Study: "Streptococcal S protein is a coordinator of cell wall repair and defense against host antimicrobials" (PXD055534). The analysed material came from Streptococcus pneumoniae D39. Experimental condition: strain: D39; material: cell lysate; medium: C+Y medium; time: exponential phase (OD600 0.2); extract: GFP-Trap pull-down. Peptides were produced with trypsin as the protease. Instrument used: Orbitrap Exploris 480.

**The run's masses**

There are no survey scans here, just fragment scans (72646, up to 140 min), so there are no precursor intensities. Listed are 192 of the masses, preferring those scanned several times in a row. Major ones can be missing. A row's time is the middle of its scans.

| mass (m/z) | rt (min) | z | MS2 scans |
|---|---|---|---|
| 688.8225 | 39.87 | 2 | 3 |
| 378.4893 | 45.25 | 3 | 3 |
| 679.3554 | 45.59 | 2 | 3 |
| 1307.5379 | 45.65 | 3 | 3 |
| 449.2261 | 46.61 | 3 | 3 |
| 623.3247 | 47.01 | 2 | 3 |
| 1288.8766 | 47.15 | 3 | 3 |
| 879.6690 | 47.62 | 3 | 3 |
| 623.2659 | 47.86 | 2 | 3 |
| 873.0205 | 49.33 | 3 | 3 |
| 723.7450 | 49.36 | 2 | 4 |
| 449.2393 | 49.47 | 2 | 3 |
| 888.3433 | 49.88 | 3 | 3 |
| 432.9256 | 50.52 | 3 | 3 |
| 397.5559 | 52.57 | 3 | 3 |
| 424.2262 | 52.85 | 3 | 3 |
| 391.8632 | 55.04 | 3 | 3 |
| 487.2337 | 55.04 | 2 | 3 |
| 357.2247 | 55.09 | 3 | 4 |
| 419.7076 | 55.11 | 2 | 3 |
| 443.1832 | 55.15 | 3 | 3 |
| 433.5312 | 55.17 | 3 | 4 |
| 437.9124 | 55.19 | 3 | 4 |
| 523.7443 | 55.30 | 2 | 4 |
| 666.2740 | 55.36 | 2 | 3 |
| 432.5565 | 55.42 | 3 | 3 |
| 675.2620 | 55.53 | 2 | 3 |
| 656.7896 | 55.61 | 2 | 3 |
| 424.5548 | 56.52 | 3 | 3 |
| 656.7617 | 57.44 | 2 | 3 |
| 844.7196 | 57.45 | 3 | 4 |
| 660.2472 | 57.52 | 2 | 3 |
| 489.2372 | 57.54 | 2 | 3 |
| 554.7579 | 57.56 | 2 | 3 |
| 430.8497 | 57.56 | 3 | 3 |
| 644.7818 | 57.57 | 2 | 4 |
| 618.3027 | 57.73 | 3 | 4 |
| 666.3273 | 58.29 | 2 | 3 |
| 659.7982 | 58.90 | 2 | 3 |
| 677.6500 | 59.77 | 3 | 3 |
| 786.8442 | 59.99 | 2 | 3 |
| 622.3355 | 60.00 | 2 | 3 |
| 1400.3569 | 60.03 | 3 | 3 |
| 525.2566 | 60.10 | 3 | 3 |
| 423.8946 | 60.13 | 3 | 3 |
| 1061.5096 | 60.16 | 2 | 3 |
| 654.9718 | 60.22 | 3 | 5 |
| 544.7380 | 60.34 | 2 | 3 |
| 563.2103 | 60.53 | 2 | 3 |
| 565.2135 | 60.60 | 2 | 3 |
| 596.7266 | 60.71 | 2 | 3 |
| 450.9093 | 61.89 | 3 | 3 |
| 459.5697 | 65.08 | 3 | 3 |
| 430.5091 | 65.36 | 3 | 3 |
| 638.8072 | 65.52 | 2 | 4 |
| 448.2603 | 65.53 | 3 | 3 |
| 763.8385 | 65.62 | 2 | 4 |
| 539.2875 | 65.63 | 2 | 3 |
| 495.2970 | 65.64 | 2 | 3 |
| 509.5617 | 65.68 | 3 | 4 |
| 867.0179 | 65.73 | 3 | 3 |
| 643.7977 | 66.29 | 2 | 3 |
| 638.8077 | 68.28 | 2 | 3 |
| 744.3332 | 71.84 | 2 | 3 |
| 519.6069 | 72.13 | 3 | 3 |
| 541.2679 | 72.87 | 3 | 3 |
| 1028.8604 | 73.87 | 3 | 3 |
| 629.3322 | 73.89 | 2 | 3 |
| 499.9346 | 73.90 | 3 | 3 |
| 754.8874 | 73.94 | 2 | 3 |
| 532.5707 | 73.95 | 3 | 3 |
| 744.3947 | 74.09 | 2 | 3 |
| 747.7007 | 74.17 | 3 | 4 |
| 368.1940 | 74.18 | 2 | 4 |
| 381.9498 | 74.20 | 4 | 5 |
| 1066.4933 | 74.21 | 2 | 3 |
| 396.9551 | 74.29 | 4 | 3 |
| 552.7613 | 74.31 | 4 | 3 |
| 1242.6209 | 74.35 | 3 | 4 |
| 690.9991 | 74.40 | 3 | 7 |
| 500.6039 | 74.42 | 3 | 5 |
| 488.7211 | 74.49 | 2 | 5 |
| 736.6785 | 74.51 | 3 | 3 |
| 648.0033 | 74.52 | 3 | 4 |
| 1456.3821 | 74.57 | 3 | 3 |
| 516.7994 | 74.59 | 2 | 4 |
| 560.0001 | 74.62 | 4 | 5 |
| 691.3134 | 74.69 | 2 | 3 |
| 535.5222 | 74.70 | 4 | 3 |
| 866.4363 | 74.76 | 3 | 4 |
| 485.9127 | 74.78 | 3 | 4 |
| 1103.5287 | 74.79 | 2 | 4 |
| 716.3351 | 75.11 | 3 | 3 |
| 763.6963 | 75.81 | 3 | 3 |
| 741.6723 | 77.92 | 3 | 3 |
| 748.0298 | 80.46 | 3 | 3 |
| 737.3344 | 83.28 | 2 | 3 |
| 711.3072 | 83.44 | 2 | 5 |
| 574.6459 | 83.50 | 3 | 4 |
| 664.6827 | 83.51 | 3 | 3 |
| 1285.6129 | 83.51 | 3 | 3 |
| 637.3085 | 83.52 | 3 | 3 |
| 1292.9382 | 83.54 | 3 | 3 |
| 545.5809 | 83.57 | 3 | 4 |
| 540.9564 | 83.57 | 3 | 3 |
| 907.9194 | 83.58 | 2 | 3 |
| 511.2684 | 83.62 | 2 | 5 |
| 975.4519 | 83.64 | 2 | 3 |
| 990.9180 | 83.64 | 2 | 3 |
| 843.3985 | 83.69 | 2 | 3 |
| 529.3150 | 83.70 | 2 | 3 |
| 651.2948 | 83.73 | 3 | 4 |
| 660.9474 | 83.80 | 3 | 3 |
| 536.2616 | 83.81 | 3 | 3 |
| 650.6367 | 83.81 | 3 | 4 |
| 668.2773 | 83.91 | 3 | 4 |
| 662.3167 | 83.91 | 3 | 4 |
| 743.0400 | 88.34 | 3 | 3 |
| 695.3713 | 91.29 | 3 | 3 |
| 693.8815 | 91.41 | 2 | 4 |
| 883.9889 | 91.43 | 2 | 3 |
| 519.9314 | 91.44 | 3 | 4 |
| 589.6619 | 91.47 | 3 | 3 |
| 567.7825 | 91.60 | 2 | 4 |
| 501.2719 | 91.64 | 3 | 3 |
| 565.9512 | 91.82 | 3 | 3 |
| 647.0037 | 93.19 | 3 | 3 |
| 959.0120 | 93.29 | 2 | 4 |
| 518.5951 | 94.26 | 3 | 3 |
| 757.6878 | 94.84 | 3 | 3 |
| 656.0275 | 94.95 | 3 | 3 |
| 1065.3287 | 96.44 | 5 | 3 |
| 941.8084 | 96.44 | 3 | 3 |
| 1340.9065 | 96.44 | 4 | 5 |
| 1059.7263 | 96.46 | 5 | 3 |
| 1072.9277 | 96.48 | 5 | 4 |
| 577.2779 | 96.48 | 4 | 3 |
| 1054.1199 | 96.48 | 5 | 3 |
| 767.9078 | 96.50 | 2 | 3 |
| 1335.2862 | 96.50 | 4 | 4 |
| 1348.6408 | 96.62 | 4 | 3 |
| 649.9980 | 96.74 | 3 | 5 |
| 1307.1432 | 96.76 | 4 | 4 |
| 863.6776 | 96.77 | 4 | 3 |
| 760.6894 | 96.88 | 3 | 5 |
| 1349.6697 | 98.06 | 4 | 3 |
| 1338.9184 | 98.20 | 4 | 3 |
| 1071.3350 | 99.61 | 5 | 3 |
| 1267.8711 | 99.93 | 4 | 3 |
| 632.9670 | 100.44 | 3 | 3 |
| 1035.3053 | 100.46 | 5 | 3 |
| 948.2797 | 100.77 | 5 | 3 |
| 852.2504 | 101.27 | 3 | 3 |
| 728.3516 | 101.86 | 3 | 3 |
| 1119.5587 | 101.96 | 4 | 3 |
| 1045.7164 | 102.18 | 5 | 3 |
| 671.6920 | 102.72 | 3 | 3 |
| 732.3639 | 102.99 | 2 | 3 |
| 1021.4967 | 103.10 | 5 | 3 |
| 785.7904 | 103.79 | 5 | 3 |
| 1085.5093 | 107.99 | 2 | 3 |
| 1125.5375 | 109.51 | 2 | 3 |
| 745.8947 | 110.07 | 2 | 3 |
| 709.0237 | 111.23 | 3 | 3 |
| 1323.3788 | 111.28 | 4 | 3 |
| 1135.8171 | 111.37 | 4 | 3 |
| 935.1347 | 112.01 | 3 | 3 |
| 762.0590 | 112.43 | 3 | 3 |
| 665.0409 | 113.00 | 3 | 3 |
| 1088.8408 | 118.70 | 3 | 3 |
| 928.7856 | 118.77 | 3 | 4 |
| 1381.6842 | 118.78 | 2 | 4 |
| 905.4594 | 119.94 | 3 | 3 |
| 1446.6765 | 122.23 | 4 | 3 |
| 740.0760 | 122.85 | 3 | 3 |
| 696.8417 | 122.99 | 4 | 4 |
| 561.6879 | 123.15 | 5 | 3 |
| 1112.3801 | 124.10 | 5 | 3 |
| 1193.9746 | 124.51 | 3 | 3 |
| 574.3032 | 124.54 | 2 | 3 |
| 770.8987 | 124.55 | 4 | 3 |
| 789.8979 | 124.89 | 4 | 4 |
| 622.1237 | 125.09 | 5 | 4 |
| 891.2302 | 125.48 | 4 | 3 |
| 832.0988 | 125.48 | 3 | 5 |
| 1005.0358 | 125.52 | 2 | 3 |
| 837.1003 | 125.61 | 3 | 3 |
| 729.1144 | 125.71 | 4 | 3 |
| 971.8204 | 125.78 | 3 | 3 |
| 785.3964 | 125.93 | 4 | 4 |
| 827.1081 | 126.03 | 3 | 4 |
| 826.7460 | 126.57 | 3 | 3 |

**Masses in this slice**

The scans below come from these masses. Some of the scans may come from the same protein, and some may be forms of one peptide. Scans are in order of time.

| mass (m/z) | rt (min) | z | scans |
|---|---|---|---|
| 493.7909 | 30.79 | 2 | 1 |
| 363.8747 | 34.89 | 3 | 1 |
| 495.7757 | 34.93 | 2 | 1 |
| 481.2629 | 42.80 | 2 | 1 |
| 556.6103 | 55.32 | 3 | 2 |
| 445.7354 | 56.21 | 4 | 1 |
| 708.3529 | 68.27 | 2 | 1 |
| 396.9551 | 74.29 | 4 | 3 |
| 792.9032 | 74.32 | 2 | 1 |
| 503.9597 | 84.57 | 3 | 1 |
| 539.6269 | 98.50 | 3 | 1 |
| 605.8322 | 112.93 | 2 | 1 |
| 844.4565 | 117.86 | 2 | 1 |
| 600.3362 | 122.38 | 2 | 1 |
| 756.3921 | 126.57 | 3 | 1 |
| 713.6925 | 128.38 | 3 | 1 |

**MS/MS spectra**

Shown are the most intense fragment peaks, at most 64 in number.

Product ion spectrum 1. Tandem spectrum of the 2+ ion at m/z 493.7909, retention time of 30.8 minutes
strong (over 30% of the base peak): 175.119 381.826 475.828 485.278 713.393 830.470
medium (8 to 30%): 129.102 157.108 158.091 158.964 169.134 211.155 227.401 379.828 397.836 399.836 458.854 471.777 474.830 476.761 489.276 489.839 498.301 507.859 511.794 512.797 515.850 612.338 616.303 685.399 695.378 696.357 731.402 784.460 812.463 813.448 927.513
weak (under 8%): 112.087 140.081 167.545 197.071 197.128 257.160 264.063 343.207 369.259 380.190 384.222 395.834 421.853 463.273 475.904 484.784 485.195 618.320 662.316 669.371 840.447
Sequence: RVIENTVR (0.99)
From: Acetyl-coenzyme A carboxylase carboxyl transferase subunit beta (accD, P0CC08)
Peak labels: 112.087 [imm. R-NH3] | 157.108 [y1-H2O] | 158.091 [y1-NH3] | 175.119 [y1] | 257.160 [y2-NH3] | 369.259 [b3] | 484.784 [precursor-H2O++] | 485.278 [precursor-NH3++] | 489.276 [y4] | 498.301 [b4] | 612.338 [b5] | 618.320 [y5] | 685.399 [a6] | 695.378 [b6-H2O] | 696.357 [b6-NH3] | 713.393 [b6] | 731.402 [y6] | 784.460 [a7] | 812.463 [b7] | 813.448 [y7-NH3] | 830.470 [y7]

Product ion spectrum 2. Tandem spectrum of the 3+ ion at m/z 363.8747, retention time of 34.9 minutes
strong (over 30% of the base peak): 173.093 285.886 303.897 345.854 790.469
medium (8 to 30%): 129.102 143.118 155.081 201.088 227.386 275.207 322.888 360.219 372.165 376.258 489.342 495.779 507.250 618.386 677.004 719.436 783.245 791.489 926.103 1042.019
Sequence: VAEATELTKK (0.99)
From: DNA-binding protein HU (hup, A0A0H2ZMW4)
Peak labels: 129.102 [y1-H2O] | 143.118 [a2] | 275.207 [y2] | 360.219 [y6++] | 376.258 [y3] | 489.342 [y4] | 495.779 [y9++] | 618.386 [y5] | 719.436 [y6] | 790.469 [y7]

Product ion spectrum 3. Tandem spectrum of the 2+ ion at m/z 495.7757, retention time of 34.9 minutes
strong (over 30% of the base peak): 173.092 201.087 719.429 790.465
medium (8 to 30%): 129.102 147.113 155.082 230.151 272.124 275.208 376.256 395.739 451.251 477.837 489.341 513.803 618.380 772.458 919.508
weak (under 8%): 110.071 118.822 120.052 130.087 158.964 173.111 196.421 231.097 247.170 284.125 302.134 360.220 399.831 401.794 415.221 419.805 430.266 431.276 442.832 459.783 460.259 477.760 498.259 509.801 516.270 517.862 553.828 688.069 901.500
Against scan 2, the neutral mass is about 99.07 Da lighter. Recurring here: that scan's y2, y3, y4, y5, y6, y6++ and y7.
Sequence: AEATELTKK (0.99)
From: DNA-binding protein HU (hup, A0A0H2ZMW4)
Peak labels: 129.102 [y1-H2O] | 130.087 [y1-NH3] | 147.113 [y1] | 173.092 [a2] | 201.087 [b2] | 230.151 [internal TK] | 231.097 [internal TE] | 272.124 [b3] | 275.208 [y2] | 284.125 [internal EAT-H2O] | 302.134 [internal EAT] | 360.220 [y6++] | 376.256 [y3] | 395.739 [y7++] | 415.221 [internal ATEL] | 451.251 [y8-H2O++] | 460.259 [y8++] | 489.341 [y4] | 618.380 [y5] | 719.429 [y6] | 772.458 [y7-H2O] | 790.465 [y7] | 901.500 [y8-H2O] | 919.508 [y8]

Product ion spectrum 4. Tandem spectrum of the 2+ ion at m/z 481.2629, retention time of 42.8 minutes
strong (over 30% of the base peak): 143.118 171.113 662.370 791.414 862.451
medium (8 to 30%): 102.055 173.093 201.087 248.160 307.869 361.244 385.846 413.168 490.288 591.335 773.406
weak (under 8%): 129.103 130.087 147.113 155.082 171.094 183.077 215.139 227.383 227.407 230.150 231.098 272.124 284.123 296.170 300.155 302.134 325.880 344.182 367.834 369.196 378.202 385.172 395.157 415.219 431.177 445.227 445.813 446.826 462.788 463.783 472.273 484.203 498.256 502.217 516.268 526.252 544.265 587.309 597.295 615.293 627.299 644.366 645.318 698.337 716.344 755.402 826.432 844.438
Relative to scan 2, the neutral mass is about 128.09 Da lighter. Shifted by that mass: scan 2's y2 to 147.113 (y1 here), y3 to 248.160 (y2 here), y4 to 361.244 (y3 here), y5 to 490.288 (y4 here), y6 to 591.335 (y5 here).
Sequence: VAEATELTK (0.99)
From: DNA-binding protein HU (hup, A0A0H2ZMW4)
Peak labels: 102.055 [imm. E] | 129.103 [y1-H2O] | 130.087 [y1-NH3] | 143.118 [a2] | 147.113 [y1] | 155.082 [internal AT-H2O] | 171.113 [b2] | 173.093 [internal AT] | 183.077 [internal AE-H2O] | 201.087 [internal AE] | 215.139 [internal LT] | 230.150 [y2-H2O] | 231.098 [internal TE] | 248.160 [y2] | 272.124 [internal AEA] | 284.123 [internal EAT-H2O] | 296.170 [y5++] | 300.155 [b3] | 302.134 [internal EAT] | 344.182 [internal TEL] | 361.244 [y3] | 415.219 [internal ATEL] | 431.177 [internal EATE] | 445.227 [internal TELT] | 472.273 [y4-H2O] | 490.288 [y4] | 591.335 [y5] | 644.366 [y6-H2O] | 662.370 [y6] | 773.406 [y7-H2O] | 791.414 [y7] | 844.438 [y8-H2O] | 862.451 [y8]

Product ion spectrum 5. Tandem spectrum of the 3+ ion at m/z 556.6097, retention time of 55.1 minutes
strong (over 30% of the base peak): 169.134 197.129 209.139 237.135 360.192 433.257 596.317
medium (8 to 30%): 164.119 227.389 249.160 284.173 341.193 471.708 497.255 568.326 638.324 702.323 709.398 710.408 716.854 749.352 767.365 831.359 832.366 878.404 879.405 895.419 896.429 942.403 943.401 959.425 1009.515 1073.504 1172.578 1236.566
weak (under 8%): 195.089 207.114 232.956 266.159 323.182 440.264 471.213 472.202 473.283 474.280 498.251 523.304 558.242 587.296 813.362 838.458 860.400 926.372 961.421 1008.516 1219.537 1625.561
Sequence: HVPVYIQEDM(ox)VGHK (0.99)
From: Small ribosomal subunit protein uS19 (rpsS, Q04MN2)
Peak labels: 169.134 [internal VP-CO] | 195.089 [internal GH] | 197.129 [internal VP] | 209.139 [a2] | 237.135 [b2] | 266.159 [y2-H2O] | 284.173 [y2] | 323.182 [y3-H2O] | 341.193 [y3] | 360.192 [internal PVY] | 433.257 [b4] | 440.264 [y4] | 471.213 [y8-H2O++] | 471.708 [y8-NH3++] | 568.326 [a5] | 587.296 [y5] | 596.317 [b5] | 638.324 [y6-CH4SO] | 702.323 [y6] | 709.398 [b6] | 767.365 [y7-CH4SO] | 813.362 [y7-H2O] | 831.359 [y7] | 942.403 [y8-NH3] | 943.401 [y8-NH3 M+1] | 959.425 [y8] | 1008.516 [y9-CH4SO]

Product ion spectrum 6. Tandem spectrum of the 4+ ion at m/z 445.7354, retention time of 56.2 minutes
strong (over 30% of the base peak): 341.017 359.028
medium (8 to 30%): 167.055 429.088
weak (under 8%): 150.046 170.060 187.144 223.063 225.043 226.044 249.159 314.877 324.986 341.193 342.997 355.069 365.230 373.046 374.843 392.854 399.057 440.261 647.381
Sequence: KHVPVYIQEDMVGHK (0.60); anything else (0.40)
From: Small ribosomal subunit protein uS19 (rpsS, Q04MN2), if the peptide is right
Peak labels: 341.193 [y3] | 365.230 [b3] | 440.261 [y4]

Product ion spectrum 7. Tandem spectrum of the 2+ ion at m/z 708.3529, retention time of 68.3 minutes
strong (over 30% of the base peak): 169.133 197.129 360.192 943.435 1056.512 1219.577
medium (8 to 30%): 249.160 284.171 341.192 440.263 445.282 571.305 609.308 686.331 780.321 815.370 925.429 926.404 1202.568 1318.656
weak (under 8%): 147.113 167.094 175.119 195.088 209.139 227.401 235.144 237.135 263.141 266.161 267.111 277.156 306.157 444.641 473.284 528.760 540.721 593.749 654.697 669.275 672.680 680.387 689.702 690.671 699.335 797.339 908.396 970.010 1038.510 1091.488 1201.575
Compared with scan 5, the neutral mass is about 252.12 Da lighter. Shared peaks include that scan's y2, y3 and y4.
Sequence: PVYIQEDMVGHK (0.99)
From: Small ribosomal subunit protein uS19 (rpsS, Q04MN2)
Peak labels: 147.113 [y1] | 167.094 [internal GH-CO] | 169.133 [a2] | 195.088 [internal GH] | 197.129 [b2] | 235.144 [internal VY-CO] | 249.160 [internal YI-CO] | 263.141 [internal VY] | 266.161 [y2-H2O] | 277.156 [internal YI] | 284.171 [y2] | 341.192 [y3] | 360.192 [b3] | 440.263 [y4] | 528.760 [y9++] | 571.305 [y5] | 686.331 [y6] | 815.370 [y7] | 925.429 [y8-H2O] | 926.404 [y8-NH3] | 943.435 [y8] | 1038.510 [y9-H2O] | 1056.512 [y9] | 1201.575 [y10-H2O] | 1202.568 [y10-NH3] | 1219.577 [y10] | 1318.656 [y11]

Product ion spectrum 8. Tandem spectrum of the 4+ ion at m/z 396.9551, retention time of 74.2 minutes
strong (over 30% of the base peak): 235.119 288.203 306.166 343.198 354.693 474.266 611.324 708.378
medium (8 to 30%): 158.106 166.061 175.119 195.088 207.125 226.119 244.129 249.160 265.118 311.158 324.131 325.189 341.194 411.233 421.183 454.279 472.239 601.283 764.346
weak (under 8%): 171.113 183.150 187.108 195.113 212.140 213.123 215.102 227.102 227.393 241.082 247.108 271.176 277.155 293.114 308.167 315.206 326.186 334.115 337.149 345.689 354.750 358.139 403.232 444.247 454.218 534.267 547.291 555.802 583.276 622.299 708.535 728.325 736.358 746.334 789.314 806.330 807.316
Sequence: KDVEEYIPHADLR (0.99)
From: Small ribosomal subunit protein uS9 (rpsI, Q04MF5)
Peak labels: 175.119 [y1] | 187.108 [internal DV-CO] | 207.125 [internal PH-CO] | 215.102 [internal DV] | 226.119 [b2-H2O] | 227.102 [b2-NH3] | 235.119 [internal PH] | 244.129 [b2] | 249.160 [internal YI-CO] | 265.118 [internal EY-CO] | 271.176 [y2-NH3] | 277.155 [internal YI] | 288.203 [y2] | 293.114 [internal EY] | 306.166 [y5++] | 315.206 [a3] | 324.131 [internal HAD] | 325.189 [b3-H2O] | 343.198 [b3] | 345.689 [y6-H2O++] | 354.693 [y6++] | 403.232 [y3] | 411.233 [y7++] | 421.183 [internal PHAD] | 444.247 [a4] | 472.239 [b4] | 474.266 [y4] | 534.267 [internal PHADL] | 583.276 [b5-H2O] | 601.283 [b5] | 611.324 [y5] | 708.378 [y6] | 746.334 [b6-H2O] | 764.346 [b6]

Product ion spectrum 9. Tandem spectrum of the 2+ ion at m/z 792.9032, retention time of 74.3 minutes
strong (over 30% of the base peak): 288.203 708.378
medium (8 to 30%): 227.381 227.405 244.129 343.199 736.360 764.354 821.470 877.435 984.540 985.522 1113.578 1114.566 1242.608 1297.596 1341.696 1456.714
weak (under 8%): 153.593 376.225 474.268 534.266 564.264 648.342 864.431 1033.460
Same neutral mass as scan 8, in a different charge state and at about the same time. The peaks in common include scan 8's b2, b3, b6, y2, y4 and y6.
Sequence: KDVEEYIPHADLR (0.99)
From: Small ribosomal subunit protein uS9 (rpsI, Q04MF5)
Peak labels: 244.129 [b2] | 288.203 [y2] | 343.199 [b3] | 474.268 [y4] | 534.266 [internal PHADL] | 708.378 [y6] | 736.360 [a6] | 764.354 [b6] | 821.470 [y7] | 877.435 [b7] | 984.540 [y8] | 1113.578 [y9] | 1242.608 [y10] | 1297.596 [b11] | 1341.696 [y11] | 1456.714 [y12]

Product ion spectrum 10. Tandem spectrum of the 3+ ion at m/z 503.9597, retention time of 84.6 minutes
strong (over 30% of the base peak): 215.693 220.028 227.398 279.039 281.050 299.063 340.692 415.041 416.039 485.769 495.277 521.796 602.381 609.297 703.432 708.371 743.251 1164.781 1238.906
Sequence: TGLHEAVVTGTALIK (0.90)
From: Acetyl-coenzyme A carboxylase carboxyl transferase subunit beta (accD, P0CC08)
Peak labels: 602.381 [y6] | 609.297 [b6] | 703.432 [y7] | 708.371 [b7]

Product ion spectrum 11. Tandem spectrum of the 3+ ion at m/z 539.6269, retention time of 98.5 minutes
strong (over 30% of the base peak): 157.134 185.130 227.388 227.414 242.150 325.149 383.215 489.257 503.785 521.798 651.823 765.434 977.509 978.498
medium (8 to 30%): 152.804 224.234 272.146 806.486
Sequence: ALLQVDPDFRDSLK (0.60); anything else (0.40)
From: Small ribosomal subunit protein uS9 (rpsI, Q04MF5), if the peptide is right
Peak labels: 157.134 [a2] | 185.130 [b2] | 242.150 [internal LQ] | 383.215 [y6++] | 489.257 [y8++] | 651.823 [y11-NH3++] | 765.434 [y6] | 977.509 [y8]

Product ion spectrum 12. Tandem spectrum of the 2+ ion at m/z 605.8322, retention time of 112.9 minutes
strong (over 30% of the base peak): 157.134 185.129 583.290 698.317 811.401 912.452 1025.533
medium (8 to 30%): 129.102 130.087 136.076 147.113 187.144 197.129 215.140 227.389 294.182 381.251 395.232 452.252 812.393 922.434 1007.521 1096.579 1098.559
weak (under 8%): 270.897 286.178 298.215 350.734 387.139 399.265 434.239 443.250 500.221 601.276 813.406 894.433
Sequence: LALTIDMGTFK isolated at M+1 (0.99)
From: Acetyl-coenzyme A carboxylase carboxyl transferase subunit beta (accD, P0CC08)
Peak labels: 129.102 [y1-H2O] | 130.087 [y1-NH3] | 147.113 [y1] | 157.134 [a2] | 185.129 [b2] | 187.144 [internal LT-CO] | 197.129 [internal LT-H2O] | 215.140 [internal LT] | 286.178 [internal ALT] | 294.182 [y2] | 298.215 [b3] | 381.251 [b4-H2O] | 395.232 [y3] | 399.265 [b4] | 434.239 [y4-H2O] | 443.250 [internal LTID] | 452.252 [y4] | 583.290 [y5] | 698.317 [y6] | 811.401 [y7] | 894.433 [y8-H2O] | 912.452 [y8] | 1007.521 [y9-H2O] | 1025.533 [y9] | 1096.579 [y10]

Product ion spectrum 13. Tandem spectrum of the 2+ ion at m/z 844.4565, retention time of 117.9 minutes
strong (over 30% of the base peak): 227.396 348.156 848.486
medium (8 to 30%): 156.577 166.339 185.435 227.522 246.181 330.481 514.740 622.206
Sequence: AEFLLEHGFVDAIVK (0.60); anything else (0.40)
From: Acetyl-coenzyme A carboxylase carboxyl transferase subunit beta (accD, P0CC08), if the peptide is right
Peak labels: 246.181 [y2] | 348.156 [b3] | 848.486 [y8]

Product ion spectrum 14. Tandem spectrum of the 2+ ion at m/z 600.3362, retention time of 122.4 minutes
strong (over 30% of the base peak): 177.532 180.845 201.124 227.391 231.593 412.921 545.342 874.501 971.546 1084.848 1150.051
Sequence: DLPDTIASLVR (0.90)
From: Acetyl-coenzyme A carboxylase carboxyl transferase subunit beta (accD, P0CC08)
Peak labels: 201.124 [a2] | 545.342 [y5] | 874.501 [y8] | 971.546 [y9]

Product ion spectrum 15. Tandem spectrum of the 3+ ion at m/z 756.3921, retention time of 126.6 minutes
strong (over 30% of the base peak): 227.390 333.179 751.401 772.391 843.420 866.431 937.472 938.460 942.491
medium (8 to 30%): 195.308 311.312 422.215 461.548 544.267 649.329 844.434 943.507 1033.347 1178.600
Sequence: KDSAAAVEAVFAAVADYLAAGEK (0.90)
From: DNA-binding protein HU (hup, A0A0H2ZMW4)
Peak labels: 333.179 [y3] | 422.215 [b9++] | 544.267 [b6] | 751.401 [y7] | 772.391 [b8] | 843.420 [b9] | 866.431 [y8] | 937.472 [y9] | 942.491 [b10] | 1178.600 [y12]

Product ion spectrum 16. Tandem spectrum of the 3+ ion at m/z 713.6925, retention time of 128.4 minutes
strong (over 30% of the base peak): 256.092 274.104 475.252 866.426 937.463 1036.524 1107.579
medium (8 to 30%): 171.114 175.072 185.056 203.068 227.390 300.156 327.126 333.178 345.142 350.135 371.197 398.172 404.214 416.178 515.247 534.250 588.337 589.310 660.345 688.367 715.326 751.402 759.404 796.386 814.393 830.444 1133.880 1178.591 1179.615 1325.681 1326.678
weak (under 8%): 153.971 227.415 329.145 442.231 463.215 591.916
Compared with scan 15, the neutral mass is about 128.10 Da lighter. The peaks in common include scan 15's y3, y7, y8, y9 and y12. Moved by the same mass: that scan's b6 to 416.178 (b5 here), b9 to 715.326 (b8 here), b10 to 814.393 (b9 here).
Sequence: DSAAAVEAVFAAVADYLAAGEK (0.99)
From: DNA-binding protein HU (hup, A0A0H2ZMW4)
Peak labels: 171.114 [internal AV] | 175.072 [a2] | 185.056 [b2-H2O] | 203.068 [b2] | 256.092 [b3-H2O] | 274.104 [b3] | 300.156 [internal AVE] | 327.126 [b4-H2O] | 329.145 [internal AAGE] | 333.178 [y3] | 345.142 [b4] | 350.135 [internal ADY] | 371.197 [internal AAVE] | 398.172 [b5-H2O] | 404.214 [y4] | 416.178 [b5] | 475.252 [y5] | 515.247 [b6] | 588.337 [y6] | 715.326 [b8] | 751.402 [y7] | 796.386 [b9-H2O] | 814.393 [b9] | 866.426 [y8] | 937.463 [y9] | 1036.524 [y10] | 1107.579 [y11] | 1178.591 [y12] | 1325.681 [y13] | 1326.678 [y13 M+1]

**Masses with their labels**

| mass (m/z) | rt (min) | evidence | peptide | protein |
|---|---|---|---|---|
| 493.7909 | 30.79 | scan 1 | RVIENTVR | accD |
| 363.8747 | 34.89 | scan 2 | VAEATELTKK | hup |
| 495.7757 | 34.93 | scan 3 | AEATELTKK | hup |
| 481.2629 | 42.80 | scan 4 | VAEATELTK | hup |
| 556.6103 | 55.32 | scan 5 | HVPVYIQEDM(ox)VGHK | rpsS |
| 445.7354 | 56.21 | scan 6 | KHVPVYIQEDMVGHK (uncertain) | rpsS, if the peptide is right |
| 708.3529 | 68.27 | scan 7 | PVYIQEDMVGHK | rpsS |
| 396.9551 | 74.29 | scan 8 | KDVEEYIPHADLR | rpsI |
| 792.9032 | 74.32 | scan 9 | KDVEEYIPHADLR | rpsI |
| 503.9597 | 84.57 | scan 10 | TGLHEAVVTGTALIK | accD |
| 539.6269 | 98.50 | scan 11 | ALLQVDPDFRDSLK (uncertain) | rpsI, if the peptide is right |
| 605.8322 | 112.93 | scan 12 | LALTIDMGTFK isolated at M+1 | accD |
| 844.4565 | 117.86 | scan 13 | AEFLLEHGFVDAIVK (uncertain) | accD, if the peptide is right |
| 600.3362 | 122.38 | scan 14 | DLPDTIASLVR | accD |
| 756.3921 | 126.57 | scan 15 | KDSAAAVEAVFAAVADYLAAGEK | hup |
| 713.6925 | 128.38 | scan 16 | DSAAAVEAVFAAVADYLAAGEK | hup |

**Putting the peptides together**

- Scans 1, 10, 12 and 14: 4 peptides of Acetyl-coenzyme A carboxylase carboxyl transferase subunit beta (accD, P0CC08). These scans cover residues 70-80, 108-122, 237-244 and 271-281 of its 288 residues. Scan 13 may belong here too.
- Scans 2, 3, 4, 15 and 16: 5 peptides of DNA-binding protein HU (hup, A0A0H2ZMW4). These scans cover residues 11-42 of its 91 residues.
- Scans 5 and 7: 2 peptides of Small ribosomal subunit protein uS19 (rpsS, Q04MN2). These scans cover residues 57-70 of its 93 residues. Scan 6 may belong here too.